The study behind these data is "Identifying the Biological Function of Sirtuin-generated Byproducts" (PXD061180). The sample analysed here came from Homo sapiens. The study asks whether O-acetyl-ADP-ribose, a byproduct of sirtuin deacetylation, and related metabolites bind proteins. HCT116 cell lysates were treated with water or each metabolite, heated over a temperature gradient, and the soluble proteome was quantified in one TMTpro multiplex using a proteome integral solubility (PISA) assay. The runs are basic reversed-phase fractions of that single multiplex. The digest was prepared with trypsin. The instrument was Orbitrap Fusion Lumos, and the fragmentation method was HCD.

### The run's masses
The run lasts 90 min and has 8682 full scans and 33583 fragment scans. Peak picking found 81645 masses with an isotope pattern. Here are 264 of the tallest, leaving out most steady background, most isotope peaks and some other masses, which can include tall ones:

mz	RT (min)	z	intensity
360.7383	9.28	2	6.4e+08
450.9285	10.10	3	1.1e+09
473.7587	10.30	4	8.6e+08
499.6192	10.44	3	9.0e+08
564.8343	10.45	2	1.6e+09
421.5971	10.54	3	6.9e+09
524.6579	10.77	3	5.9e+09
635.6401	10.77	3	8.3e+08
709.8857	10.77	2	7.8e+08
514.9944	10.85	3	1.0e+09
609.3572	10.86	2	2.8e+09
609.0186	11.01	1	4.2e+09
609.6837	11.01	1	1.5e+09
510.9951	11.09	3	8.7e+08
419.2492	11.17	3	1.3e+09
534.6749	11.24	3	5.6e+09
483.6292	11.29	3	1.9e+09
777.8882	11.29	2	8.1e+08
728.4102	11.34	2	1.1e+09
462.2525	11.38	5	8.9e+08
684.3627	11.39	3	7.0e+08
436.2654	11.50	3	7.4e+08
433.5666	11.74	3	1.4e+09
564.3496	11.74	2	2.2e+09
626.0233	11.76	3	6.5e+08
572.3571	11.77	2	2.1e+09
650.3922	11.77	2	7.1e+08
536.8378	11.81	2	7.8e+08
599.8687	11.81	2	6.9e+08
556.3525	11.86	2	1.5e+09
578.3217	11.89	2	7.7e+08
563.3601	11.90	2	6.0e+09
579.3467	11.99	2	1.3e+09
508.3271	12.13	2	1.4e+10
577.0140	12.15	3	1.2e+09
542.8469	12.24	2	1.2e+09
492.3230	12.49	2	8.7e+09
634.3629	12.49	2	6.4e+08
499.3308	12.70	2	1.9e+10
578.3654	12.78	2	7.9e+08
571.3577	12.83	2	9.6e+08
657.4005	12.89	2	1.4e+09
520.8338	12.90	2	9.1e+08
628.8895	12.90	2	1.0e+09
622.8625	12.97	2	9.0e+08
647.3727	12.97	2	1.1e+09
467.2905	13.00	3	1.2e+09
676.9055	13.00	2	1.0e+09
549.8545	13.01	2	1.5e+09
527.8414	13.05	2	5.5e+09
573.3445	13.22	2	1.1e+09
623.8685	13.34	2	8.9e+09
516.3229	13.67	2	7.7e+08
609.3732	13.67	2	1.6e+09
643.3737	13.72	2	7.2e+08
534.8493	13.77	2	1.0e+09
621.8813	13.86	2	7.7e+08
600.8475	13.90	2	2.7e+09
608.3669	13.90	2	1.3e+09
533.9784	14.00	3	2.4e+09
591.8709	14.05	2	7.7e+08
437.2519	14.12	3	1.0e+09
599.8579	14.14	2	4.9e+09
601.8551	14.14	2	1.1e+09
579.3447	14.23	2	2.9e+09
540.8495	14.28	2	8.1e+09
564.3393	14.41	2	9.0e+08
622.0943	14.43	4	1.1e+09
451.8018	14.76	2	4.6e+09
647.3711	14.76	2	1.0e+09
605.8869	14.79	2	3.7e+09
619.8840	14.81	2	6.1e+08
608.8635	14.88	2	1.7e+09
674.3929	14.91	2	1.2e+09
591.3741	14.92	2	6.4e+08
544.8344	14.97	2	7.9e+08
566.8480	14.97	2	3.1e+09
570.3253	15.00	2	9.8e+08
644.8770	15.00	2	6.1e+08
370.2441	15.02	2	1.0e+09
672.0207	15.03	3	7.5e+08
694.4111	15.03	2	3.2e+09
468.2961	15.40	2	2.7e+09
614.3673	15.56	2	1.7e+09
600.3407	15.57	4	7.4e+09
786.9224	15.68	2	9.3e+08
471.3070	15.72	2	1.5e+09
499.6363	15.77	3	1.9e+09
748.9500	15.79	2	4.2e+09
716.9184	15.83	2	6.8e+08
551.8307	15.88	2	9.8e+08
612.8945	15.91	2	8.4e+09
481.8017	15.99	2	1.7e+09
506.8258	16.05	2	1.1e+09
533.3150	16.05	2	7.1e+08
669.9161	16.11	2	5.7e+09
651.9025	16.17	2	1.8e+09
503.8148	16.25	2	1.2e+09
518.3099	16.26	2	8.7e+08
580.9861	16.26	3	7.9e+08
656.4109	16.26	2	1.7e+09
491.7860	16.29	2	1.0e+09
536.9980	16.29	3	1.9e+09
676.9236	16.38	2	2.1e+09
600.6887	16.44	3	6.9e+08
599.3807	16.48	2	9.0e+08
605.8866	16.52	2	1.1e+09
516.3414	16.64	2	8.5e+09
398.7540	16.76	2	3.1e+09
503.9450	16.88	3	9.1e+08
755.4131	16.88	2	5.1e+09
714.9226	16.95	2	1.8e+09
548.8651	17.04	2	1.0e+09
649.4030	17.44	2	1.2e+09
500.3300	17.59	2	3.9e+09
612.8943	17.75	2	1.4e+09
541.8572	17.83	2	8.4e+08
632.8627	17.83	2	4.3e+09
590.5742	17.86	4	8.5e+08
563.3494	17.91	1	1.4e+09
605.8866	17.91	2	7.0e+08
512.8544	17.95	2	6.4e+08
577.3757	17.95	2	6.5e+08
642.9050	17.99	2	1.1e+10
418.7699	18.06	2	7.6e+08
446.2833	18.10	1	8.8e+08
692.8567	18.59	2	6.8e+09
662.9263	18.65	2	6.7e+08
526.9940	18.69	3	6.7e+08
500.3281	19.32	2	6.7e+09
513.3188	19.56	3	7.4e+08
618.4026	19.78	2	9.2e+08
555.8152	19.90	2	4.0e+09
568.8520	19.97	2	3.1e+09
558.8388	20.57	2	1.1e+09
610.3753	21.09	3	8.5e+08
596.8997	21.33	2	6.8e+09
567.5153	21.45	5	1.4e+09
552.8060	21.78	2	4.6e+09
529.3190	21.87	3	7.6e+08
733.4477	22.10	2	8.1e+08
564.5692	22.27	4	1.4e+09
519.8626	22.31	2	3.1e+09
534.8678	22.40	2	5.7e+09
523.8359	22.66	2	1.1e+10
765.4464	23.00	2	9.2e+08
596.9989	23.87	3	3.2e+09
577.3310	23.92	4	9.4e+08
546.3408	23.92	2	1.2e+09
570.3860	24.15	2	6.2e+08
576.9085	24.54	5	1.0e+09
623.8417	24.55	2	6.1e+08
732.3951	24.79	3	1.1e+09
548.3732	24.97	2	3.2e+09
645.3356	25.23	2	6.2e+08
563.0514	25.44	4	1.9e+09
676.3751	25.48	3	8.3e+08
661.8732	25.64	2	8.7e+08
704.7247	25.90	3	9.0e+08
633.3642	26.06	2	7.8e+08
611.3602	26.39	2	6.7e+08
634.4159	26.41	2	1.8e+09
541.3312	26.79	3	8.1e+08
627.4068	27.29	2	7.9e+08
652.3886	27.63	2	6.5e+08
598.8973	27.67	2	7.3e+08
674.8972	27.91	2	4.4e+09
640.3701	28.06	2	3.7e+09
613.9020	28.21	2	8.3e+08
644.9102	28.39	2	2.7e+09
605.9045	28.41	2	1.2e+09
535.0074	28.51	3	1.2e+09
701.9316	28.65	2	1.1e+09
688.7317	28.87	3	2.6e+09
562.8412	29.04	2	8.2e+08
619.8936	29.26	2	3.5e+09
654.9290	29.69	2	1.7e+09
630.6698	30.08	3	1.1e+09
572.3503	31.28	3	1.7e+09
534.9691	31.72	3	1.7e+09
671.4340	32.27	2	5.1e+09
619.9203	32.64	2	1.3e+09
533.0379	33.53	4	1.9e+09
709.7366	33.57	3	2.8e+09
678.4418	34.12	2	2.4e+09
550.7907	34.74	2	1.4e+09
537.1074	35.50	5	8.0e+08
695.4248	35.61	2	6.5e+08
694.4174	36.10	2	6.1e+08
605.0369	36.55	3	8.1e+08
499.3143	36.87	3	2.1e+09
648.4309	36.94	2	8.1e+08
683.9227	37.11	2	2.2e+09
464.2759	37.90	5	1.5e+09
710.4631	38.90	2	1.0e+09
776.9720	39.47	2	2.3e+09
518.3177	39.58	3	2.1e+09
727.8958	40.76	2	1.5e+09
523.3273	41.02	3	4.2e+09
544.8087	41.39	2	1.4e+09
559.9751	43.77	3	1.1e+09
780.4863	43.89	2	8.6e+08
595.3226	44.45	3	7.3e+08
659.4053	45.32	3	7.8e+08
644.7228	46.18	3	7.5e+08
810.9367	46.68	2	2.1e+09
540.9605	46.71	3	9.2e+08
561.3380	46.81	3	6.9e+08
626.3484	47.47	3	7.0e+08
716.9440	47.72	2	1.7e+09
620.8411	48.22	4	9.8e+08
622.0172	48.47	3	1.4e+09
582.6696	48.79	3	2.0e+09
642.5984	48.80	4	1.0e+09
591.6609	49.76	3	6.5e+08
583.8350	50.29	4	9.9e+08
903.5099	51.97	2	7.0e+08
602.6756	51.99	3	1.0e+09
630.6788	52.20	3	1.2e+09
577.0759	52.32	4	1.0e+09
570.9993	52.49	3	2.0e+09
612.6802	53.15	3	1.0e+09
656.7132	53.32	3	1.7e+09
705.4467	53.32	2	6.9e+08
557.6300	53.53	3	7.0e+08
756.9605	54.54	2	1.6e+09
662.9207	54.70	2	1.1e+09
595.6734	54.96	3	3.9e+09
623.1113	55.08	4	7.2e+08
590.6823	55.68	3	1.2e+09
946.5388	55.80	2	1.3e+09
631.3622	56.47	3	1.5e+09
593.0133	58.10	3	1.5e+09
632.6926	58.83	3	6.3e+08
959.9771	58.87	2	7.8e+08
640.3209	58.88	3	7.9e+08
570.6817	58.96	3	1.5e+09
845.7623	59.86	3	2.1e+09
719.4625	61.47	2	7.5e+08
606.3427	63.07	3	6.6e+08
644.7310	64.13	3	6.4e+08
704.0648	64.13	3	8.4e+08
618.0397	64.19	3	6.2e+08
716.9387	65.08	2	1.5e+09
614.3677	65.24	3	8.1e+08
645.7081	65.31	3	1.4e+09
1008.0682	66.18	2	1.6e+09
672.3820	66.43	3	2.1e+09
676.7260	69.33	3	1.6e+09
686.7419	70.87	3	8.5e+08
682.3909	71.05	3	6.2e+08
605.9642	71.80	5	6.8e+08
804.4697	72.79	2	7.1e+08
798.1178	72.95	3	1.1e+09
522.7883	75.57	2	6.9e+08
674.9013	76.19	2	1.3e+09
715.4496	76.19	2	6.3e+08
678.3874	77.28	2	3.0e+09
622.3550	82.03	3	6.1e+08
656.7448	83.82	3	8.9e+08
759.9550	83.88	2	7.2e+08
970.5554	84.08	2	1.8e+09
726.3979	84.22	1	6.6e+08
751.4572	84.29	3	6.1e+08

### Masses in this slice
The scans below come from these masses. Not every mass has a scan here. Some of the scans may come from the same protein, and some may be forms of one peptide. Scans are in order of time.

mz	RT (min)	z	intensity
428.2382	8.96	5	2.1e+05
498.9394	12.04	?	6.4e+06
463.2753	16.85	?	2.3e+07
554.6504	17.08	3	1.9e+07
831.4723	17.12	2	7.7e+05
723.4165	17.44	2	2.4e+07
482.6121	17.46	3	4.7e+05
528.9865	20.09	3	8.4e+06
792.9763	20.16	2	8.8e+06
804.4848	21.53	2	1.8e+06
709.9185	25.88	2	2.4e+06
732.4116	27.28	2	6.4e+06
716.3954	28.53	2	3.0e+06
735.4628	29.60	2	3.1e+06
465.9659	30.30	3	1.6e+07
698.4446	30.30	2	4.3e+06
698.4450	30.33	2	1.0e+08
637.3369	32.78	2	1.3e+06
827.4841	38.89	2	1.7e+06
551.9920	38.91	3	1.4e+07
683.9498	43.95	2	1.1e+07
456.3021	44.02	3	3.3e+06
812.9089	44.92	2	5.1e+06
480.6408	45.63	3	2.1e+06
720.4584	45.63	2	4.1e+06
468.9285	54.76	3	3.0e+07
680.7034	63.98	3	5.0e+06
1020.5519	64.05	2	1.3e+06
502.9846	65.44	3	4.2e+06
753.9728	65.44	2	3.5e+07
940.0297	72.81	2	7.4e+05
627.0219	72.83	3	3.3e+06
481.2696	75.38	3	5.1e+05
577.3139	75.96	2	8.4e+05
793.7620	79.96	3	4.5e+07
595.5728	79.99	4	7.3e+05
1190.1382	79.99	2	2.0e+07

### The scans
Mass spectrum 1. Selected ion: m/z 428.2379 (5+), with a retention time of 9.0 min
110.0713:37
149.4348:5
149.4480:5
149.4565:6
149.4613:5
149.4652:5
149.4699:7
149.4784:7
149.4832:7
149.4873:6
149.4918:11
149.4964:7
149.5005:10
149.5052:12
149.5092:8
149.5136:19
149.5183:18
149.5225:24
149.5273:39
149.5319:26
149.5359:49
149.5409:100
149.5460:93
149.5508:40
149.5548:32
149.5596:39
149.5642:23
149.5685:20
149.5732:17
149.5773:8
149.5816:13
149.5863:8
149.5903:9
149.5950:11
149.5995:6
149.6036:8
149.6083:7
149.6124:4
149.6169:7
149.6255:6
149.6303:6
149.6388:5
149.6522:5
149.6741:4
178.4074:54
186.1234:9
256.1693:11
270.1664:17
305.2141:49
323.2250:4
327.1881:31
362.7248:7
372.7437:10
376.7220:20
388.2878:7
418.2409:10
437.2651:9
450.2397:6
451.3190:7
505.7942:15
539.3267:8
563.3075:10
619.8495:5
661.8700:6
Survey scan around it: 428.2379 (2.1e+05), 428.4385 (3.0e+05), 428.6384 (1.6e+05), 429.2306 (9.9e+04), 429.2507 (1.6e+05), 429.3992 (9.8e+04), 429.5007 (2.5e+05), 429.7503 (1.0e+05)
Peak identities: 305.2141 is whole tag, 110.0713 is imm H, 327.1881 is b3 2+, 376.7220 is b4 2+, 270.1664 is b2 2+, 505.7942 is y5 2+, 372.7437 is y3 2+, 563.3075 is y6 2+, 437.2651 is y4 2+, 539.3267 is b2, 451.3190 is y1, 450.2397 is b5 2+, 619.8495 is y7 2+
Putative peptide: [TMTpro]-PHNVM[Oxidation]IDHEHRK[TMTpro]
P(correct): 0.99
From: Casein kinase II subunit alpha (CSNK2A1, P68400) (or a close relative)

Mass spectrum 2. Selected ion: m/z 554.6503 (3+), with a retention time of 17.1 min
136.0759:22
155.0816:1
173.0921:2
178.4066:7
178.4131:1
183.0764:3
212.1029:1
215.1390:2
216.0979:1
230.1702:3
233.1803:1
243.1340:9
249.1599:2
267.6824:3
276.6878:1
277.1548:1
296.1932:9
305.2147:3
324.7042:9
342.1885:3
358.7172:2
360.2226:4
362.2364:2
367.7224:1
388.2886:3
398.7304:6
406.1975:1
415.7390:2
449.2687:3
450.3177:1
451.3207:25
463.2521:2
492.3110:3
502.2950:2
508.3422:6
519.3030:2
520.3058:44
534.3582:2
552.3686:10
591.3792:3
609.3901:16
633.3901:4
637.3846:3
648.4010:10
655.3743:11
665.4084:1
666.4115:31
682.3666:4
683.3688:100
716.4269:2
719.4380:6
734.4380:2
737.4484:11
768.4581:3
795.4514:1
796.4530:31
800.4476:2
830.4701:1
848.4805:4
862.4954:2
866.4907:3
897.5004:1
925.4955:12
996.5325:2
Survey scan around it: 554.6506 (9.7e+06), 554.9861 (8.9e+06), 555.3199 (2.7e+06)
Peak identities: 683.3688 is b4, 520.3058 is b3, 796.4530 is b5, 666.4115 is y4, 451.3207 is y1, 136.0759 is imm Y, 609.3901 is y3, 925.4955 is b6, 655.3743 is a4, 737.4484 is y5, 648.4010 is y4-H2O, 552.3686 is y2, 243.1340 is LE internal, 296.1932 is y3-H2O 2+, 324.7042 is y4-H2O 2+, 719.4380 is y5-H2O, 360.2226 is y5-H2O 2+, 848.4805 is y6-H2O, 866.4907 is y6, 449.2687 is b2, 492.3110 is a3, 591.3792 is y3-H2O, 768.4581 is a5, 305.2147 is whole tag, 267.6824 is y2-H2O 2+, 502.2950 is b3-H2O, 215.1390 is LE-CO internal, 996.5325 is b7, 249.1599 is YL-CO internal, 534.3582 is y2-H2O, 362.2364 is b1, 276.6878 is y2 2+, 897.5004 is a6, 277.1548 is YL internal, 216.0979 is GGT internal, 406.1975 is YLE internal
Putative peptide: [TMTpro]-GSAYLEAGGTK[TMTpro]
P(correct): 0.99
From: Exosome complex component MTR3 (EXOSC6, Q5RKV6)

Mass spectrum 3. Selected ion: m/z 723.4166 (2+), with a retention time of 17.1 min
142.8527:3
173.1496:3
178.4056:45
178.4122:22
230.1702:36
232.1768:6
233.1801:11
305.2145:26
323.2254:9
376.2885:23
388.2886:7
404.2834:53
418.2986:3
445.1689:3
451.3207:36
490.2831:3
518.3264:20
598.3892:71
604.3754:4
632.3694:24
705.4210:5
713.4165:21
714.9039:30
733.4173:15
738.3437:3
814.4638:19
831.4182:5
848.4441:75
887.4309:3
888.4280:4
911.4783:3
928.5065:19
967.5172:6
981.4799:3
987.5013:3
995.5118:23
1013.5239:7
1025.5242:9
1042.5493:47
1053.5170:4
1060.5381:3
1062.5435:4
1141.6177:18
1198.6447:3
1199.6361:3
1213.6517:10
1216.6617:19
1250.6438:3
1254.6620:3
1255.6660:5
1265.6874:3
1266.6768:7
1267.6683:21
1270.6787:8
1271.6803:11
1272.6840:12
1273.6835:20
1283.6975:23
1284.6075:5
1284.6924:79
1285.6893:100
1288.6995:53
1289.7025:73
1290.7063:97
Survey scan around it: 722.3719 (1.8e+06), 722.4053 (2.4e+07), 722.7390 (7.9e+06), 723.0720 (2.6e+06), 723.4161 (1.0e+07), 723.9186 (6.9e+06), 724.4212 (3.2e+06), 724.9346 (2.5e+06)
Peak identities: 848.4441 is b5, 598.3892 is y2, 404.2834 is b1, 1042.5493 is y6, 451.3207 is y1, 714.9039 is precursor-NH3 2+, 305.2145 is whole tag, 632.3694 is b3, 995.5118 is b6, 376.2885 is a1, 713.4165 is y3, 518.3264 is b2, 814.4638 is y4, 928.5065 is y5, 733.4173 is b4, 1025.5242 is y6-NH3, 967.5172 is a6, 831.4182 is b5-NH3, 705.4210 is a4, 604.3754 is a3, 911.4783 is y5-NH3, 445.1689 is NNTD internal
Putative peptide: [TMTpro]-VNNTDFK[TMTpro]
P(correct): 0.99
From: Casein kinase II subunit alpha (CSNK2A1, P68400) (or a close relative)

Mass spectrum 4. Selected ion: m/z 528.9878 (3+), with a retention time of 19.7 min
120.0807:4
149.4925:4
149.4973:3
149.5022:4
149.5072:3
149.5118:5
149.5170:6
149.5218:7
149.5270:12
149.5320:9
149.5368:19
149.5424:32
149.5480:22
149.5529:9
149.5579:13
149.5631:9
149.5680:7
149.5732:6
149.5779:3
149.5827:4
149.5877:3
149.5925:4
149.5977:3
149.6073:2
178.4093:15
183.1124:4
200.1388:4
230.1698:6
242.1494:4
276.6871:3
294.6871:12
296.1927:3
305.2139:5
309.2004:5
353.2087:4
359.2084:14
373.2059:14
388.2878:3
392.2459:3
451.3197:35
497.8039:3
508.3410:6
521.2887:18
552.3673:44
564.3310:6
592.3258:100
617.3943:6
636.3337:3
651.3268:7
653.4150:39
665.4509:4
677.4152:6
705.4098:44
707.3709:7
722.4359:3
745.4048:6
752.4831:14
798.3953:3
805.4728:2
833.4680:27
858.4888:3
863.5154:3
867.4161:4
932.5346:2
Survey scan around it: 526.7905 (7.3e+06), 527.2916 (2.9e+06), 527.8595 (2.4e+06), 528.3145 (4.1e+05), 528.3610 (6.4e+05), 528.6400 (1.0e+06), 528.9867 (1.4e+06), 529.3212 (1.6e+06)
Peak identities: 592.3258 is b3, 552.3673 is y2, 705.4098 is b4, 653.4150 is y3, 451.3197 is y1, 833.4680 is b5, 521.2887 is b2, 752.4831 is y4, 564.3310 is a3, 677.4152 is a4, 305.2139 is whole tag, 242.1494 is IQ internal, 276.6871 is y2 2+, 392.2459 is b1, 863.5154 is y5-NH3, 805.4728 is a5, 932.5346 is b6
Putative peptide: [TMTpro]-SEAIQVTTK[TMTpro]
P(correct): 0.99
From: Dihydroxyacetone phosphate acyltransferase (GNPAT, O15228)

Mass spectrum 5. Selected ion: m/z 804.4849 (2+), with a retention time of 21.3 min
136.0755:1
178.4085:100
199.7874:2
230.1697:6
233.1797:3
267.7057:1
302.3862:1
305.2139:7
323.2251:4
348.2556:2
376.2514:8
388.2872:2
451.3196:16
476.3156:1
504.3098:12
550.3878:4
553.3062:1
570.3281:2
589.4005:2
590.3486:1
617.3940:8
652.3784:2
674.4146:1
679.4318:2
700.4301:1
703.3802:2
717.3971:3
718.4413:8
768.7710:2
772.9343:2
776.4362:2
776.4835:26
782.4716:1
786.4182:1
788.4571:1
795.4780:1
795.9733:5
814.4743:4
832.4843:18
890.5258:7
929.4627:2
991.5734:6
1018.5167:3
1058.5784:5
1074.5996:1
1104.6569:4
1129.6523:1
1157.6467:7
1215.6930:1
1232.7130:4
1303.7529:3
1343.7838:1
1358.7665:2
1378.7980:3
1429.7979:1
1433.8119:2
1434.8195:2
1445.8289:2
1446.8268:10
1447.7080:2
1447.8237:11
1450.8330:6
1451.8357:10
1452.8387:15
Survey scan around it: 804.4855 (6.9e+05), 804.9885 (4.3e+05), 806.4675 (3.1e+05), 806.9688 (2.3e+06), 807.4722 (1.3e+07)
Peak identities: 776.4835 is y4, 832.4843 is b5, 451.3196 is y1, 504.3098 is b2, 718.4413 is b4, 617.3940 is b3, 376.2514 is b1, 890.5258 is y5, 1157.6467 is b8, 305.2139 is whole tag, 991.5734 is y6, 795.9733 is precursor-NH3 2+, 1058.5784 is b7, 550.3878 is y2, 1232.7130 is y8, 814.4743 is b5-H2O, 1104.6569 is y7, 348.2556 is a1, 589.4005 is a3, 679.4318 is y3, 1129.6523 is a8, 700.4301 is b4-H2O, 795.4780 is precursor-H2O 2+, 1215.6930 is y8-NH3, 476.3156 is a2
Putative peptide: [TMTpro]-AQLTNPEVK[TMTpro]
P(correct): 0.99
From: Plexin-A1 (PLXNA1, Q9UIW2)

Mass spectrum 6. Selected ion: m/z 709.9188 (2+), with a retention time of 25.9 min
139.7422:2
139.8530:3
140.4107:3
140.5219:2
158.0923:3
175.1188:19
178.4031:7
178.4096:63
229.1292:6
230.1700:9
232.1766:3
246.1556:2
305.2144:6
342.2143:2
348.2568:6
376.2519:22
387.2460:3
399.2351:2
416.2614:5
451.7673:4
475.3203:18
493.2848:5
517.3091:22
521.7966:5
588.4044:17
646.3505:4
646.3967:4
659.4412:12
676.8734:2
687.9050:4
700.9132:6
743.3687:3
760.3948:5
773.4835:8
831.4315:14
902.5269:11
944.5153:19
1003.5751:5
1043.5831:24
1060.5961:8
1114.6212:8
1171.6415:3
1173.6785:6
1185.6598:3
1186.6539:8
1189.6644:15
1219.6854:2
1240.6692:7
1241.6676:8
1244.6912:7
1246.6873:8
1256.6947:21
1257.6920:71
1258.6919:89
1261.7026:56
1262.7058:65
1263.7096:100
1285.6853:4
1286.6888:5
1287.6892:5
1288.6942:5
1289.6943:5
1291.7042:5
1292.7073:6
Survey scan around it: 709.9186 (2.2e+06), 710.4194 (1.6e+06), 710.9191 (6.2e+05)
Peak identities: 1043.5831 is y10, 376.2519 is b1, 517.3091 is y5, 944.5153 is y9, 175.1188 is y1, 475.3203 is b2, 588.4044 is b3, 831.4315 is y8, 659.4412 is b4, 902.5269 is b6, 1060.5961 is b8, 773.4835 is b5, 305.2144 is whole tag, 229.1292 is y2-NH3, 1173.6785 is b9, 700.9132 is precursor-H2O 2+, 348.2568 is a1, 416.2614 is y4, 760.3948 is y7, 1003.5751 is b7, 646.3505 is y6, 743.3687 is y7-NH3, 158.0923 is y1-NH3, 246.1556 is y2, 342.2143 is y3-NH3, 399.2351 is y4-NH3
Putative peptide: [TMTpro]-AVLANETGLAR
P(correct): 0.99
From: CREB/ATF bZIP transcription factor (CREBZF, Q9NS37)

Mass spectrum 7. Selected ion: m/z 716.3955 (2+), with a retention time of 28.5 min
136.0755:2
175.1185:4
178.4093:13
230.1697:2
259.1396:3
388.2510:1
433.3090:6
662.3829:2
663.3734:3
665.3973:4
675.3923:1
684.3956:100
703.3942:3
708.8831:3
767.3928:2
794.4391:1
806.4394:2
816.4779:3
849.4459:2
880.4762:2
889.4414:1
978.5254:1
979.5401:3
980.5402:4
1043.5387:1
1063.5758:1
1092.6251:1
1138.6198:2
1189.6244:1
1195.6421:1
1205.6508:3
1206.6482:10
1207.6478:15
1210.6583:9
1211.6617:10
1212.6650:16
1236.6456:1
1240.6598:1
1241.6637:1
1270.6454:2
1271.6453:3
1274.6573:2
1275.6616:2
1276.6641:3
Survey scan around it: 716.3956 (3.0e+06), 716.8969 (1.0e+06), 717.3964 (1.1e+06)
Peak identities: 684.3956 is precursor-CH4SO 2+, 175.1185 is y1, 665.3973 is y5, 980.5402 is y8, 816.4779 is b5-CH4SO, 979.5401 is b6-CH4SO, 259.1396 is y2-NH3, 703.3942 is b4-CH4SO, 1138.6198 is b7-H2O, 880.4762 is b5, 767.3928 is b4, 136.0755 is imm Y, 1043.5387 is b6, 1092.6251 is b7-CH4SO, 794.4391 is y6
Putative peptide: [TMTpro]-M[Oxidation]VSEIYLTR
P(correct): 0.90
From: Plexin-A1 (PLXNA1, Q9UIW2) (or a close relative)

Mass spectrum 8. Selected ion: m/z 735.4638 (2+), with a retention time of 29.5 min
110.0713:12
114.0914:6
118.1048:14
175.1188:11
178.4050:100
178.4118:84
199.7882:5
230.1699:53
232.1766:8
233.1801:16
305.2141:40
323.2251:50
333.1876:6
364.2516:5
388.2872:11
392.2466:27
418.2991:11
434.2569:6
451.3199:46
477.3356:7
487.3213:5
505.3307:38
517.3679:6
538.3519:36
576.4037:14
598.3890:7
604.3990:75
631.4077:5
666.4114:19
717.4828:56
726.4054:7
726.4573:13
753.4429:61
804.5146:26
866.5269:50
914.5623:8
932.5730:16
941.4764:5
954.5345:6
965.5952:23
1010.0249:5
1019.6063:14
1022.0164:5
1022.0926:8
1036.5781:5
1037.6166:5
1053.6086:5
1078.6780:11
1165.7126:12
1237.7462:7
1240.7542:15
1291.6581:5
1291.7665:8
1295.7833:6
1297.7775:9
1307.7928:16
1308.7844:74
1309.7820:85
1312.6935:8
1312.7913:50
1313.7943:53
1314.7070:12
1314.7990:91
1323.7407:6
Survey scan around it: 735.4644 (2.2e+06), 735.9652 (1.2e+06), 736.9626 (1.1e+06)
Peak identities: 604.3990 is b3, 753.4429 is y4, 717.4828 is b4, 866.5269 is y5, 451.3199 is y1, 305.2141 is whole tag, 505.3307 is b2, 538.3519 is y2, 392.2466 is b1, 804.5146 is b5, 965.5952 is y6, 666.4114 is y3, 932.5730 is b6, 576.4037 is a3, 1019.6063 is b7, 726.4573 is precursor-H2O 2+, 1078.6780 is y7, 914.5623 is b6-H2O, 477.3356 is a2, 487.3213 is b2-H2O, 364.2516 is a1
Putative peptide: [TMTpro]-SLVLSQSK[TMTpro]
P(correct): 0.99
From: Semaphorin-4C (SEMA4C, Q9C0C4)

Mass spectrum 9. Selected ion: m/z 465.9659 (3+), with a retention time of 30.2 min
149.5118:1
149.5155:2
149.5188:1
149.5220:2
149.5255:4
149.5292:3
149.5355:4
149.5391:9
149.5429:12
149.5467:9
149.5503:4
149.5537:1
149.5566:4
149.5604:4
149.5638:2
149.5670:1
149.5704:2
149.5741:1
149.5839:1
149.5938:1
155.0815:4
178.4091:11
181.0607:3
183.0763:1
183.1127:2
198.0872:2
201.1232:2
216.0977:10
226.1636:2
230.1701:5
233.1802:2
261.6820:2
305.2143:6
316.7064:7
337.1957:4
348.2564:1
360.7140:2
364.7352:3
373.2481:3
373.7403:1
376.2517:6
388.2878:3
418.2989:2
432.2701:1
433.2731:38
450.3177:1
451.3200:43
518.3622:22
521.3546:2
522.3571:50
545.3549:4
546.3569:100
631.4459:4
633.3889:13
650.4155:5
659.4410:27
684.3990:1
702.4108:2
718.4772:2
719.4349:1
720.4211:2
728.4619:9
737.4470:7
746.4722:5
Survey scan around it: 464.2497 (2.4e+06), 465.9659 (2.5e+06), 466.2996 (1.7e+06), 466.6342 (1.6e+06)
Peak identities: 546.3569 is b3, 522.3571 is y2, 451.3200 is y1, 433.2731 is b2, 659.4410 is b4, 518.3622 is a3, 633.3889 is y3-NH3, 216.0977 is SQ internal, 728.4619 is b5-H2O, 737.4470 is y4, 376.2517 is b1, 305.2143 is whole tag, 650.4155 is y3, 746.4722 is b5, 631.4459 is a4, 183.1127 is LS-H2O internal, 720.4211 is y4-NH3, 201.1232 is LS internal, 226.1636 is y1 2+, 261.6820 is y2 2+, 198.0872 is SQ-H2O internal, 360.7140 is y4-NH3 2+, 718.4772 is a5, 348.2564 is a1, 719.4349 is y4-H2O
Putative peptide: [TMTpro]-AGLLSQAK[TMTpro]
P(correct): 0.99
From: Exosome complex component MTR3 (EXOSC6, Q5RKV6)

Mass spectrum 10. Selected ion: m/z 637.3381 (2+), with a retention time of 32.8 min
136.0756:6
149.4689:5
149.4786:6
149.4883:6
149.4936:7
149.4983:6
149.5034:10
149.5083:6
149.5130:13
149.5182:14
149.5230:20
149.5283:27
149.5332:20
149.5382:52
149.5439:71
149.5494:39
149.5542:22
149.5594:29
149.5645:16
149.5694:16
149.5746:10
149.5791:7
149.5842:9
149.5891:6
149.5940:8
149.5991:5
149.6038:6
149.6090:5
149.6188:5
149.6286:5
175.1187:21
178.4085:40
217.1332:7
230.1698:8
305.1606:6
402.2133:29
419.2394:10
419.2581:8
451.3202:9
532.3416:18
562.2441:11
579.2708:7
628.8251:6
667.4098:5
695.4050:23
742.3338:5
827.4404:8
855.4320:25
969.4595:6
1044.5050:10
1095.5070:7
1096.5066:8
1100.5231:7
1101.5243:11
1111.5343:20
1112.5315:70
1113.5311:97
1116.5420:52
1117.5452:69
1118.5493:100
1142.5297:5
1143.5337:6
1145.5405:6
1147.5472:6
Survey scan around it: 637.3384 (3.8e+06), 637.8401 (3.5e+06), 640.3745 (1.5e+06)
Peak identities: 402.2133 is y3-NH3, 855.4320 is b4, 695.4050 is b3, 175.1187 is y1, 532.3416 is b2, 562.2441 is y4-NH3, 419.2394 is y3, 419.2581 is b1, 827.4404 is a4, 579.2708 is y4, 628.8251 is precursor-NH3 2+, 136.0756 is imm Y, 305.1606 is y2-NH3, 742.3338 is y5, 667.4098 is a3
Putative peptide: [TMTpro]-NLYC[Carbamidomethyl]PFR
P(correct): 0.95
From: Syntaxin-binding protein 2 (STXBP2, Q15833)

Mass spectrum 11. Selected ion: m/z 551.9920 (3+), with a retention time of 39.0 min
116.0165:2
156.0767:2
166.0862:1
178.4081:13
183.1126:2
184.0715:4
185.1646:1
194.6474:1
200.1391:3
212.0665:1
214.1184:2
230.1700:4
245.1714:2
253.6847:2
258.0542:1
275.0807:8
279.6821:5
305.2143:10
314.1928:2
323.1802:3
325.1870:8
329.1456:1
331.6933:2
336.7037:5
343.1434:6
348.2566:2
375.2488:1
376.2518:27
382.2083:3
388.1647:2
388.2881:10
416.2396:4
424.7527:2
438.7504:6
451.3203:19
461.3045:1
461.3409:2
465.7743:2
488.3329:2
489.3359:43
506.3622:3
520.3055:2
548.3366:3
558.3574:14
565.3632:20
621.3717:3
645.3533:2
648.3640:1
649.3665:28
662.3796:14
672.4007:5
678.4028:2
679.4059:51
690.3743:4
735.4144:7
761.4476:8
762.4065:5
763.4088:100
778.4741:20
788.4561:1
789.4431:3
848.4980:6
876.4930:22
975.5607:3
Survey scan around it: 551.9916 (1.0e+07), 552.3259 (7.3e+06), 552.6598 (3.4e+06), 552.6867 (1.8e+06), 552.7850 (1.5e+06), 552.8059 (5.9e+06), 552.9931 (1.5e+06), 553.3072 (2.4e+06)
Peak identities: 763.4088 is b4, 679.4059 is y3, 489.3359 is b2, 649.3665 is b3, 376.2518 is b1, 876.4930 is b5, 565.3632 is y2, 778.4741 is y4, 451.3203 is y1, 662.3796 is y3-NH3, 305.2143 is whole tag, 761.4476 is y4-NH3, 275.0807 is C[Carbamidomethyl]N internal, 735.4144 is a4, 848.4980 is a5, 975.5607 is b6, 621.3717 is a3, 548.3366 is y2-NH3, 388.1647 is LC[Carbamidomethyl]N internal, 331.6933 is y3-NH3 2+, 214.1184 is VN internal, 348.2566 is a1, 461.3409 is a2
Putative peptide: [TMTpro]-ALC[Carbamidomethyl]NIVNNK[TMTpro]
P(correct): 0.99
From: Checkpoint protein HUS1 (HUS1, O60921)

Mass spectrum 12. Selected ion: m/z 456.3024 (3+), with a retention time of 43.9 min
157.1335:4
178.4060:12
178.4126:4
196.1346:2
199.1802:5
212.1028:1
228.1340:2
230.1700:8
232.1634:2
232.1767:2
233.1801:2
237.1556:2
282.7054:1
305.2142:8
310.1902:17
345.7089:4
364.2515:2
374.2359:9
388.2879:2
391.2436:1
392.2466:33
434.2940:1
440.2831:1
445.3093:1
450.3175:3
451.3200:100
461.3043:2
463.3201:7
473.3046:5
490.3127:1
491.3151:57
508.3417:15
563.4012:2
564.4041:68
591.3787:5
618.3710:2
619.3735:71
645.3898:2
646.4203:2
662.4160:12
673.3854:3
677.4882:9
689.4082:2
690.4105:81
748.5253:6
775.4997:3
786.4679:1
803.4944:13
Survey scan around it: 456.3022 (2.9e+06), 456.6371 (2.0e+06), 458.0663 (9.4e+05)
Peak identities: 451.3200 is y1, 690.4105 is b4, 619.3735 is b3, 564.4041 is y2, 491.3151 is b2, 392.2466 is b1, 803.4944 is b5, 662.4160 is a4, 677.4882 is y3, 305.2142 is whole tag, 463.3201 is a2, 748.5253 is y4, 591.3787 is a3, 473.3046 is b2-H2O, 775.4997 is a5, 673.3854 is b4-NH3, 364.2515 is a1, 228.1340 is VQ internal, 786.4679 is b5-NH3, 282.7054 is y2 2+, 434.2940 is y1-NH3
Putative peptide: [TMTpro]-SVQALIK[TMTpro]
P(correct): 0.99
From: Syntaxin-binding protein 2 (STXBP2, Q15833)

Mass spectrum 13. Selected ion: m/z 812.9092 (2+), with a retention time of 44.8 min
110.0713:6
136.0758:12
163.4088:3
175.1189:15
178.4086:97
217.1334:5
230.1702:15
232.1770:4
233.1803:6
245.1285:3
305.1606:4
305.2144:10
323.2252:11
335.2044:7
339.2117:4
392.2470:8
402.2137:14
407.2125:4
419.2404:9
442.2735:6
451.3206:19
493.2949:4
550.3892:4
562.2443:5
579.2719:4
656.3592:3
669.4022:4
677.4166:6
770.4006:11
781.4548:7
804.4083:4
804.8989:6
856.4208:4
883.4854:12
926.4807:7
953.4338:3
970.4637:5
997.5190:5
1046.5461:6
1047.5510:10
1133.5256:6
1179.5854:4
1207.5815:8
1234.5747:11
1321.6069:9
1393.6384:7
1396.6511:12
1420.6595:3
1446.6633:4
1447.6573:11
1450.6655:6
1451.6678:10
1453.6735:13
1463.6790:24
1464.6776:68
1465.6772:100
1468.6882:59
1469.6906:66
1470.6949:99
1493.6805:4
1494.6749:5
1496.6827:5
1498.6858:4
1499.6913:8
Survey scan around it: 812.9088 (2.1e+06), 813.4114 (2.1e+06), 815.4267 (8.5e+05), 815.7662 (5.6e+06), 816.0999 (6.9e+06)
Against scan 10, the neutral mass is about 351.14 Da heavier. Shared peaks include scan 10's y1, y3 and y4. Shifted by that mass: that scan's b1 to 770.4006 (b4 here), b2 to 883.4854 (b5 here), b3 to 1046.5461 (b6 here).
Peak identities: 175.1189 is y1, 402.2137 is y3-NH3, 136.0758 is imm Y, 883.4854 is b5, 770.4006 is b4, 305.2144 is whole tag, 419.2404 is y3, 392.2470 is b1, 1046.5461 is b6, 562.2443 is y4-NH3, 305.1606 is y2-NH3, 493.2949 is b2, 579.2719 is y4, 656.3592 is b3
Putative peptide: [TMTpro]-STYNLYC[Carbamidomethyl]PFR
P(correct): 0.90
From: Syntaxin-binding protein 2 (STXBP2, Q15833)

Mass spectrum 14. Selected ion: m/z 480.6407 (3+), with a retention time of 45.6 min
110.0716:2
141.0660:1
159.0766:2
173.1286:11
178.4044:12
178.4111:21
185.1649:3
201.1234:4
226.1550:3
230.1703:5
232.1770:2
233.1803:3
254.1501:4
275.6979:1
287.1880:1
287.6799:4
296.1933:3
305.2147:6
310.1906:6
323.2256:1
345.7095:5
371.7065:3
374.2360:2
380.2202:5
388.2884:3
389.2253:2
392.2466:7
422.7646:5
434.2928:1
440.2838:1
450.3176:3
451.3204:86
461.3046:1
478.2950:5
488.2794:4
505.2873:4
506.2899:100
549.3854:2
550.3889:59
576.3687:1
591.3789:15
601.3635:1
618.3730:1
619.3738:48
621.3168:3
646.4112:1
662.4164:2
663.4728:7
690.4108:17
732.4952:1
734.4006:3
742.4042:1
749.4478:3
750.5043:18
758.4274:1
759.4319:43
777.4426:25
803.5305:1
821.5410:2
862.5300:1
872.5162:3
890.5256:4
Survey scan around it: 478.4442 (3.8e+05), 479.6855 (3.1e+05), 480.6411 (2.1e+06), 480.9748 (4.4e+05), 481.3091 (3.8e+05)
Peak identities: 506.2899 is b2, 451.3204 is y1, 550.3889 is y2, 619.3738 is b3, 759.4319 is b5-H2O, 777.4426 is b5, 750.5043 is y4, 690.4108 is b4, 591.3789 is a3, 173.1286 is SL-CO internal, 663.4728 is y3, 392.2466 is b1, 305.2147 is whole tag, 478.2950 is a2, 488.2794 is b2-H2O, 890.5256 is b6, 201.1234 is SL internal, 872.5162 is b6-H2O, 749.4478 is a5, 821.5410 is y5, 159.0766 is AS internal, 662.4164 is a4, 275.6979 is y2 2+, 862.5300 is a6, 434.2928 is y1-NH3, 141.0660 is AS-H2O internal, 732.4952 is y4-H2O, 803.5305 is y5-H2O, 601.3635 is b3-H2O
Putative peptide: [TMTpro]-SNIASLVK[TMTpro]
P(correct): 0.99
From: Dihydroxyacetone phosphate acyltransferase (GNPAT, O15228)

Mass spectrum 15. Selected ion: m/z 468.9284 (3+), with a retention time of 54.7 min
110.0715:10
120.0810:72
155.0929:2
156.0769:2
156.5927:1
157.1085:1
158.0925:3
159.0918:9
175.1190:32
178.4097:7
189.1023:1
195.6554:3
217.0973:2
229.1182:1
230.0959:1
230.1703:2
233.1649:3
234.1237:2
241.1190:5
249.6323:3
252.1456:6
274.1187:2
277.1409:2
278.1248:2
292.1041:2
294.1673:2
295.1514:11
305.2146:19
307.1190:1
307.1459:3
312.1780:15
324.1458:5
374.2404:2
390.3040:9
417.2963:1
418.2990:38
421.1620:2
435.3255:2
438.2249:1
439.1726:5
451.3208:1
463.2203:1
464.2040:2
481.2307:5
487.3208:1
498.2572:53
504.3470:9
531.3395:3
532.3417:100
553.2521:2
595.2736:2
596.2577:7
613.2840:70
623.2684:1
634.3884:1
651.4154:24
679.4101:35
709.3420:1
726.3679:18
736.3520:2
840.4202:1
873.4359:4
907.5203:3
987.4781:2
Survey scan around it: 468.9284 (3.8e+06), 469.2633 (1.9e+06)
Peak identities: 532.3417 is b2, 120.0810 is imm F, 613.2840 is y4, 498.2572 is y3, 418.2990 is b1, 679.4101 is b3, 175.1190 is y1, 651.4154 is a3, 305.2146 is whole tag, 726.3679 is y5, 312.1780 is y2, 295.1514 is y2-NH3, 110.0715 is imm H, 504.3470 is a2, 390.3040 is a1, 159.0918 is imm W, 596.2577 is y4-NH3, 324.1458 is WH internal, 241.1190 is y3-NH3 2+, 439.1726 is DWH internal, 481.2307 is y3-NH3, 873.4359 is y6, 158.0925 is y1-NH3, 907.5203 is b5, 307.1459 is y4 2+, 249.6323 is y3 2+, 595.2736 is y4-H2O, 987.4781 is y7, 294.1673 is y2-H2O, 709.3420 is y5-NH3, 156.5927 is y2 2+, 229.1182 is ID internal, 157.1085 is y1-H2O
Putative peptide: [TMTpro]-LNFIDWHR
P(correct): 0.99
From: Centrosomal protein POC5 (POC5, Q8NA72)

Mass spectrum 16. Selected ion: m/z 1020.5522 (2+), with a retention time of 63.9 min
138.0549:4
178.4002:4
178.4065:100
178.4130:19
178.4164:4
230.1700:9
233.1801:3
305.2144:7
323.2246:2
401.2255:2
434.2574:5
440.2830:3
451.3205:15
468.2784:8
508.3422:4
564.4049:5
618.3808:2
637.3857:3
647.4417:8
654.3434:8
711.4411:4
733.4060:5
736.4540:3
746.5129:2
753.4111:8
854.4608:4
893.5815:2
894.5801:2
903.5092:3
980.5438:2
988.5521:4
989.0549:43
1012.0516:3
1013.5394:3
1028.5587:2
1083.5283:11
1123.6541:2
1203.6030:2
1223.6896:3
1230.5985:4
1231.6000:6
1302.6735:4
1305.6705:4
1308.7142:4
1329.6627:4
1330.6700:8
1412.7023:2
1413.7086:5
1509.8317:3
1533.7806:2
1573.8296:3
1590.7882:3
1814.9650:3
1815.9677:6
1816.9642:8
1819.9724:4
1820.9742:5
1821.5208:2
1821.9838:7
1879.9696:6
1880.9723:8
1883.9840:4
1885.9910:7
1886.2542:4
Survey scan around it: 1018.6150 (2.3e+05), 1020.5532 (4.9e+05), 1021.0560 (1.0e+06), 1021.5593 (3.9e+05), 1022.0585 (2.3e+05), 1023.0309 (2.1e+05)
Peak identities: 451.3205 is y1, 1083.5283 is b7, 647.4417 is y3-CH4SO, 468.2784 is b1, 753.4111 is b4, 654.3434 is b3, 305.2144 is whole tag, 564.4049 is y2, 988.5521 is precursor-CH4SO 2+, 854.4608 is b5, 1230.5985 is b8, 1329.6627 is b9, 711.4411 is y3, 440.2830 is a1, 1223.6896 is y8-CH4SO, 894.5801 is y5-CH4SO 13C, 893.5815 is y5-CH4SO, 1412.7023 is b10-CH4SO, 746.5129 is y4-CH4SO
Putative peptide: [TMTpro]-YGEVTNDFVM[Oxidation]LK[TMTpro]
P(correct): 0.99
From: Large ribosomal subunit protein uL3 (RPL3, P39023)

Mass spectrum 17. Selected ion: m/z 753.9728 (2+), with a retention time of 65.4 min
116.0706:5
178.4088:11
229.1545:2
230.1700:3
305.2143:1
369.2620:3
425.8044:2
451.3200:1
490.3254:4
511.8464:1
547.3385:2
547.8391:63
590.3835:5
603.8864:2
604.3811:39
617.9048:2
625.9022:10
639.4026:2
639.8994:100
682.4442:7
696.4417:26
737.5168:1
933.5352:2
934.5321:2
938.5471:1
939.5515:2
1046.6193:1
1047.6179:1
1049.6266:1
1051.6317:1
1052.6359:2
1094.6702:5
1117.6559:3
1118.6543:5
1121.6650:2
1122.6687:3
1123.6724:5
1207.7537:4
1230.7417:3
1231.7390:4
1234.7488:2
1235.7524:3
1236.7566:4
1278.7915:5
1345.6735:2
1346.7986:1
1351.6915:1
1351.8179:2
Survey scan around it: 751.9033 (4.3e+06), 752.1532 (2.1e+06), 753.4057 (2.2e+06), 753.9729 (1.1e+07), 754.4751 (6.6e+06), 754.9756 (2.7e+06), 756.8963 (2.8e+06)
Peak identities: 639.8994 is b6 2+, 547.8391 is b4 2+, 604.3811 is b5 2+, 696.4417 is b7 2+, 1278.7915 is b6, 1094.6702 is b4, 116.0706 is y1, 1207.7537 is b5, 229.1545 is y2, 305.2143 is whole tag, 737.5168 is b1
Putative peptide: [TMTpro]-K[TMTpro]LEDIALP
P(correct): 0.98
From: Syntaxin-binding protein 2 (STXBP2, Q15833)

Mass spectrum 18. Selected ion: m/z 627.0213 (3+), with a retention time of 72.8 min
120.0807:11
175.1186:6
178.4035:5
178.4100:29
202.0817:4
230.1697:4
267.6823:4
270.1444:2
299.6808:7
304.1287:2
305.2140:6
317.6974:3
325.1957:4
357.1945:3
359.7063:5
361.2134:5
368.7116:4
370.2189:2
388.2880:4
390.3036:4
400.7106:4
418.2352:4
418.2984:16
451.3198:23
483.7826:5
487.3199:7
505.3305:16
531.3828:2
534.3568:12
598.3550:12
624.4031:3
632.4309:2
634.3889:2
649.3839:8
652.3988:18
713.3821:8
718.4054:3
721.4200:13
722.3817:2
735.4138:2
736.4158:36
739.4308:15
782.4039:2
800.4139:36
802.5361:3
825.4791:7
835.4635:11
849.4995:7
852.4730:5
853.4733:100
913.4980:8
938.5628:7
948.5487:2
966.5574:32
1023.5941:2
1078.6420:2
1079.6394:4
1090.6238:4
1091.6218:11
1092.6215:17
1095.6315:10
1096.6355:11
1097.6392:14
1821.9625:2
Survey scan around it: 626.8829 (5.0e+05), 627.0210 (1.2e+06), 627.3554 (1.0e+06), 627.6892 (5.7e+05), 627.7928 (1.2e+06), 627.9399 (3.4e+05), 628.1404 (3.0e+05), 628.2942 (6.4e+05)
Peak identities: 853.4733 is b5, 736.4158 is y4-CH4SO, 800.4139 is y4, 966.5574 is b6, 451.3198 is y1, 652.3988 is b3, 505.3305 is b2, 418.2984 is b1, 739.4308 is b4, 721.4200 is b4-H2O, 534.3568 is y2-CH4SO, 598.3550 is y2, 835.4635 is b5-H2O, 120.0807 is imm F, 713.3821 is y3, 913.4980 is y5, 649.3839 is y3-CH4SO, 849.4995 is y5-CH4SO, 938.5628 is a6, 487.3199 is b2-H2O, 825.4791 is a5, 299.6808 is y2 2+, 305.2140 is whole tag, 202.0817 is SN internal, 267.6823 is y2-CH4SO 2+, 368.7116 is y4-CH4SO 2+, 1079.6394 is b7, 400.7106 is y4 2+, 325.1957 is y3-CH4SO 2+, 390.3036 is a1, 624.4031 is a3, 357.1945 is y3 2+, 782.4039 is y4-H2O, 948.5487 is b6-H2O, 634.3889 is b3-H2O, 722.3817 is y10-H2O 2+
Putative peptide: [TMTpro]-ISFSNIISDM[Oxidation]K[TMTpro]
P(correct): 0.99
From: Small ribosomal subunit protein mS31 (MRPS31, Q92665)

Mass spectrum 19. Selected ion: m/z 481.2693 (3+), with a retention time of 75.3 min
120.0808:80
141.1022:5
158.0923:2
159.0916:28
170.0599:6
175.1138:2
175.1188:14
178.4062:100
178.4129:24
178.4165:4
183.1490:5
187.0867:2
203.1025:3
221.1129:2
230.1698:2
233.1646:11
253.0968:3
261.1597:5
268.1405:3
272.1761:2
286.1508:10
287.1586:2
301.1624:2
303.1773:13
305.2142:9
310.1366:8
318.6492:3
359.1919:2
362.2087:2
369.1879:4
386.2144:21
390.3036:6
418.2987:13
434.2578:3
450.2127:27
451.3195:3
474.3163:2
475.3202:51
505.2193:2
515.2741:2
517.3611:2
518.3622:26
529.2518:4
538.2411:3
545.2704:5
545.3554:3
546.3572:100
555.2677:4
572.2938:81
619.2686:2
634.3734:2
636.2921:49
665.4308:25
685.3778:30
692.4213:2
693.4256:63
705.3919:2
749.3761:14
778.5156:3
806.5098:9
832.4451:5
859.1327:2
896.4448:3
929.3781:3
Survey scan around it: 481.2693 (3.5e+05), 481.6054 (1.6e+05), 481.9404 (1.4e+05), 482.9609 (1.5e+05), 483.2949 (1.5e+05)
Peak identities: 546.3572 is b3, 572.2938 is y4-CH4SO, 120.0808 is imm F, 693.4256 is b4, 475.3202 is b2, 636.2921 is y4, 685.3778 is y5-CH4SO, 159.0916 is imm W, 450.2127 is y3, 518.3622 is a3, 665.4308 is a4, 386.2144 is y3-CH4SO, 175.1188 is y1, 749.3761 is y5, 303.1773 is y2, 418.2987 is b1, 233.1646 is FL-CO internal, 286.1508 is y2-NH3, 305.2142 is whole tag, 806.5098 is b5, 310.1366 is y4-NH3 2+, 390.3036 is a1, 832.4451 is y6-CH4SO, 261.1597 is FL internal, 896.4448 is y6, 778.5156 is a5, 318.6492 is y4 2+, 619.2686 is y4-NH3, 158.0923 is y1-NH3
Putative peptide: [TMTpro]-LGAFLWM[Oxidation]QR
P(correct): 0.99
From: Transcription elongation factor A protein-like 2 (TCEAL2, Q9H3H9) (or a close relative)

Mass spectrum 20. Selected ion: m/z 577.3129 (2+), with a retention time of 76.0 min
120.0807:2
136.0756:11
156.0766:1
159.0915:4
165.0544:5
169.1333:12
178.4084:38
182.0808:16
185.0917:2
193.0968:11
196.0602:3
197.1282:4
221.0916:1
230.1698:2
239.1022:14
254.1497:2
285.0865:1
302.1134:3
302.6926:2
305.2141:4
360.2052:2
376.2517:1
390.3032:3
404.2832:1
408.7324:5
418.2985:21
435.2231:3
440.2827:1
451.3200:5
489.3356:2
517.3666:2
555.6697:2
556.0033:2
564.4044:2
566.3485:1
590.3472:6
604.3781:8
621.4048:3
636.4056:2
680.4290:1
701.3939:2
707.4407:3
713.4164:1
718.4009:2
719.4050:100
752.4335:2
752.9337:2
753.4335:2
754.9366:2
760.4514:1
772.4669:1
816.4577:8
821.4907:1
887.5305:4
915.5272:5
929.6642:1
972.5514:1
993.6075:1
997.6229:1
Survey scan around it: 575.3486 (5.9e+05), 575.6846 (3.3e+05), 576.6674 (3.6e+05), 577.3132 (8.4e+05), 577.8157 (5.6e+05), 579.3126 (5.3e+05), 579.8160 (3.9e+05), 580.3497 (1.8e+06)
Peak identities: 719.4050 is b3, 418.2985 is b1, 182.0808 is y1, 239.1022 is y2, 169.1333 is PV-CO internal, 136.0756 is imm Y, 604.3781 is b2, 816.4577 is b4, 915.5272 is b5, 197.1282 is PV internal, 305.2141 is whole tag, 887.5305 is a5, 159.0915 is imm W, 390.3032 is a1, 302.1134 is WD internal, 435.2231 is y4, 254.1497 is PVG internal, 701.3939 is b3-H2O, 972.5514 is b6, 221.0916 is y2-H2O
Putative peptide: [TMTpro]-LWDPVGY
P(correct): 0.99
From: Semaphorin-4C (SEMA4C, Q9C0C4)

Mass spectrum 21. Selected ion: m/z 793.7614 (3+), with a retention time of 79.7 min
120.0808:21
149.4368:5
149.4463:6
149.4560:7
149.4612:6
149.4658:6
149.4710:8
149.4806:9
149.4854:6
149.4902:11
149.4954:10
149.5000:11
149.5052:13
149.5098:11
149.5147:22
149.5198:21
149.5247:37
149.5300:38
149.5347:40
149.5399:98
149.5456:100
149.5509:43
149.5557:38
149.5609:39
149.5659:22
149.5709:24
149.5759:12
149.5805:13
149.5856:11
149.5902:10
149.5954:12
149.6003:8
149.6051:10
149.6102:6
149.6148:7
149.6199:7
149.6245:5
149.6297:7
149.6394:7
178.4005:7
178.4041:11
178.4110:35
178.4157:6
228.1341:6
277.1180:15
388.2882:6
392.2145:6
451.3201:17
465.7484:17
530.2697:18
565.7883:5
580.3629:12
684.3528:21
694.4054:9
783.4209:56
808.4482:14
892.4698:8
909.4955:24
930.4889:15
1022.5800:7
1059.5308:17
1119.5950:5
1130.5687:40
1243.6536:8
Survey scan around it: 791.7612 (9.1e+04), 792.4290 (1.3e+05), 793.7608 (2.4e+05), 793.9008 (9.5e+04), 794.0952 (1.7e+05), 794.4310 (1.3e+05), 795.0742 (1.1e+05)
Peak identities: 783.4209 is b4, 1130.5687 is b7, 909.4955 is y5, 120.0808 is imm F, 684.3528 is b3, 451.3201 is y1, 1059.5308 is b6, 930.4889 is b5, 808.4482 is y4, 580.3629 is y2, 694.4054 is y3, 1243.6536 is b8, 892.4698 is y5-NH3, 1022.5800 is y6, 1119.5950 is y7-NH3
Putative peptide: [TMTpro]-YSEVFEAINITNNEK[TMTpro]
P(correct): 0.99
From: Casein kinase II subunit alpha (CSNK2A1, P68400) (or a close relative)

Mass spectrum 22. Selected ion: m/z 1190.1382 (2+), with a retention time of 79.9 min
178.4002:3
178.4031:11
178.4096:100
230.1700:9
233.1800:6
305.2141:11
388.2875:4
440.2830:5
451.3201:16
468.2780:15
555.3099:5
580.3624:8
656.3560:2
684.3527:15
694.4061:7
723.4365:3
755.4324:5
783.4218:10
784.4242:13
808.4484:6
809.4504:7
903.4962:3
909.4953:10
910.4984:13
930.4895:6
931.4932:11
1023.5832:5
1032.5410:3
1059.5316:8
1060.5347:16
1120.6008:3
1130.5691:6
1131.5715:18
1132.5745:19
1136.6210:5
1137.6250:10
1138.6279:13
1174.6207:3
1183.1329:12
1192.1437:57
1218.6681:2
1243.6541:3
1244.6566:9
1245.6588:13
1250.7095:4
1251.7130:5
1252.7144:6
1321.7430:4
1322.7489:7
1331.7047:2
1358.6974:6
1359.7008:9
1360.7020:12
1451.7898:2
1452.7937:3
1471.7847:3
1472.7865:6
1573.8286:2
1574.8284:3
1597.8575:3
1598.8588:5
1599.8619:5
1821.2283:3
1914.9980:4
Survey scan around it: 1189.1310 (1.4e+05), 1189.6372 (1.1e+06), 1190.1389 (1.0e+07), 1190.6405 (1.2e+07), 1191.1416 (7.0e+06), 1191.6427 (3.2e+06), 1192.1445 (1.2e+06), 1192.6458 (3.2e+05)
The same neutral mass as scan 21, in a different charge state and at about the same time. The peaks in common include scan 21's b6, b7, b8, y1, y2, y3, y4 and y5.
Peak identities: 451.3201 is y1, 468.2780 is b1, 684.3527 is b3, 305.2141 is whole tag, 909.4953 is y5, 783.4218 is b4, 580.3624 is y2, 1059.5316 is b6, 694.4061 is y3, 1130.5691 is b7, 930.4895 is b5, 808.4484 is y4, 440.2830 is a1, 555.3099 is b2, 1136.6210 is y7, 1243.6541 is b8, 656.3560 is a3
Putative peptide: [TMTpro]-YSEVFEAINITNNEK[TMTpro]
P(correct): 0.99
From: Casein kinase II subunit alpha (CSNK2A1, P68400) (or a close relative)

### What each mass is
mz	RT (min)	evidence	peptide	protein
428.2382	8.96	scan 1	[TMTpro]-PHNVM[Oxidation]IDHEHRK[TMTpro]	CSNK2A1 (or a close relative)
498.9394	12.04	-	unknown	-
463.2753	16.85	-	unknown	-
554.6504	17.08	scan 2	[TMTpro]-GSAYLEAGGTK[TMTpro]	EXOSC6
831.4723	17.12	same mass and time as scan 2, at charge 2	[TMTpro]-GSAYLEAGGTK[TMTpro]	EXOSC6
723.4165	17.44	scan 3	[TMTpro]-VNNTDFK[TMTpro]	CSNK2A1 (or a close relative)
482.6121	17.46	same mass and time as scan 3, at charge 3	[TMTpro]-VNNTDFK[TMTpro]	CSNK2A1 (or a close relative)
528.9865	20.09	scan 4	[TMTpro]-SEAIQVTTK[TMTpro]	GNPAT
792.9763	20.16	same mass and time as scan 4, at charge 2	[TMTpro]-SEAIQVTTK[TMTpro]	GNPAT
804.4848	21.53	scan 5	[TMTpro]-AQLTNPEVK[TMTpro]	PLXNA1
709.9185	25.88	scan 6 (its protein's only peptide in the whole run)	[TMTpro]-AVLANETGLAR	CREBZF (rests on one peptide)
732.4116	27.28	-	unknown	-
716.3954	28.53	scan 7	[TMTpro]-M[Oxidation]VSEIYLTR	PLXNA1 (or a close relative)
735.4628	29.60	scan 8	[TMTpro]-SLVLSQSK[TMTpro]	SEMA4C
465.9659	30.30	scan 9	[TMTpro]-AGLLSQAK[TMTpro]	EXOSC6
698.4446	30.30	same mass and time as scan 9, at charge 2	[TMTpro]-AGLLSQAK[TMTpro]	EXOSC6
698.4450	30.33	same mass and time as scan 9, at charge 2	[TMTpro]-AGLLSQAK[TMTpro]	EXOSC6
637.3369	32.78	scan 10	[TMTpro]-NLYC[Carbamidomethyl]PFR	STXBP2
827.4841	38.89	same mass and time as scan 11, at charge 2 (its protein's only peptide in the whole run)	[TMTpro]-ALC[Carbamidomethyl]NIVNNK[TMTpro]	HUS1 (rests on one peptide)
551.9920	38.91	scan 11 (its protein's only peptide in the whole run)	[TMTpro]-ALC[Carbamidomethyl]NIVNNK[TMTpro]	HUS1 (rests on one peptide)
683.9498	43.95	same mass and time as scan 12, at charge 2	[TMTpro]-SVQALIK[TMTpro]	STXBP2
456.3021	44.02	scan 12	[TMTpro]-SVQALIK[TMTpro]	STXBP2
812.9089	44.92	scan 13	[TMTpro]-STYNLYC[Carbamidomethyl]PFR	STXBP2
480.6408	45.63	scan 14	[TMTpro]-SNIASLVK[TMTpro]	GNPAT
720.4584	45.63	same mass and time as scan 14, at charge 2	[TMTpro]-SNIASLVK[TMTpro]	GNPAT
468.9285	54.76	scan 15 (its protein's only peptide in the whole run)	[TMTpro]-LNFIDWHR	POC5 (rests on one peptide)
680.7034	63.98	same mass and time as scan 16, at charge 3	[TMTpro]-YGEVTNDFVM[Oxidation]LK[TMTpro]	RPL3
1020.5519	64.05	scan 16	[TMTpro]-YGEVTNDFVM[Oxidation]LK[TMTpro]	RPL3
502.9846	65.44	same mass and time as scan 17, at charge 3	[TMTpro]-K[TMTpro]LEDIALP	STXBP2
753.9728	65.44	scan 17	[TMTpro]-K[TMTpro]LEDIALP	STXBP2
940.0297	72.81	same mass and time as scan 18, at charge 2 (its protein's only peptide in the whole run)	[TMTpro]-ISFSNIISDM[Oxidation]K[TMTpro]	MRPS31 (rests on one peptide)
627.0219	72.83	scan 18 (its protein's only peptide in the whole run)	[TMTpro]-ISFSNIISDM[Oxidation]K[TMTpro]	MRPS31 (rests on one peptide)
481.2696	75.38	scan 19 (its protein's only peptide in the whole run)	[TMTpro]-LGAFLWM[Oxidation]QR	TCEAL2 (or a close relative) (rests on one peptide)
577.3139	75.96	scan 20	[TMTpro]-LWDPVGY	SEMA4C
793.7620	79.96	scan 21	[TMTpro]-YSEVFEAINITNNEK[TMTpro]	CSNK2A1 (or a close relative)
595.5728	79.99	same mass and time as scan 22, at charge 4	[TMTpro]-YSEVFEAINITNNEK[TMTpro]	CSNK2A1 (or a close relative)
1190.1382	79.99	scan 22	[TMTpro]-YSEVFEAINITNNEK[TMTpro]	CSNK2A1 (or a close relative)

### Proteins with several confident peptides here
- Scans 1, 3, 21 and 22: 3 peptides of Casein kinase II subunit alpha (CSNK2A1, P68400). These scans cover residues 50-64, 116-122 and 159-170 of its 391 residues. Each could also come from a close relative.
- Scans 2 and 9: 2 peptides of Exosome complex component MTR3 (EXOSC6, Q5RKV6). These scans cover residues 43-61 of its 272 residues.
- Scans 4 and 14: 2 peptides of Dihydroxyacetone phosphate acyltransferase (GNPAT, O15228). These scans cover residues 443-450 and 546-554 of its 680 residues.
- Scans 5 and 7: 2 peptides of Plexin-A1 (PLXNA1, Q9UIW2). These scans cover residues 1033-1041 and 1674-1682 of its 1896 residues. 1 of the peptides could also come from a close relative.
- Scans 8 and 20: 2 peptides of Semaphorin-4C (SEMA4C, Q9C0C4). These scans cover residues 474-481 and 730-736 of its 833 residues.
- Scans 10, 12, 13 and 17: 4 peptides of Syntaxin-binding protein 2 (STXBP2, Q15833). These scans cover residues 83-89, 152-161 and 586-593 of its 593 residues.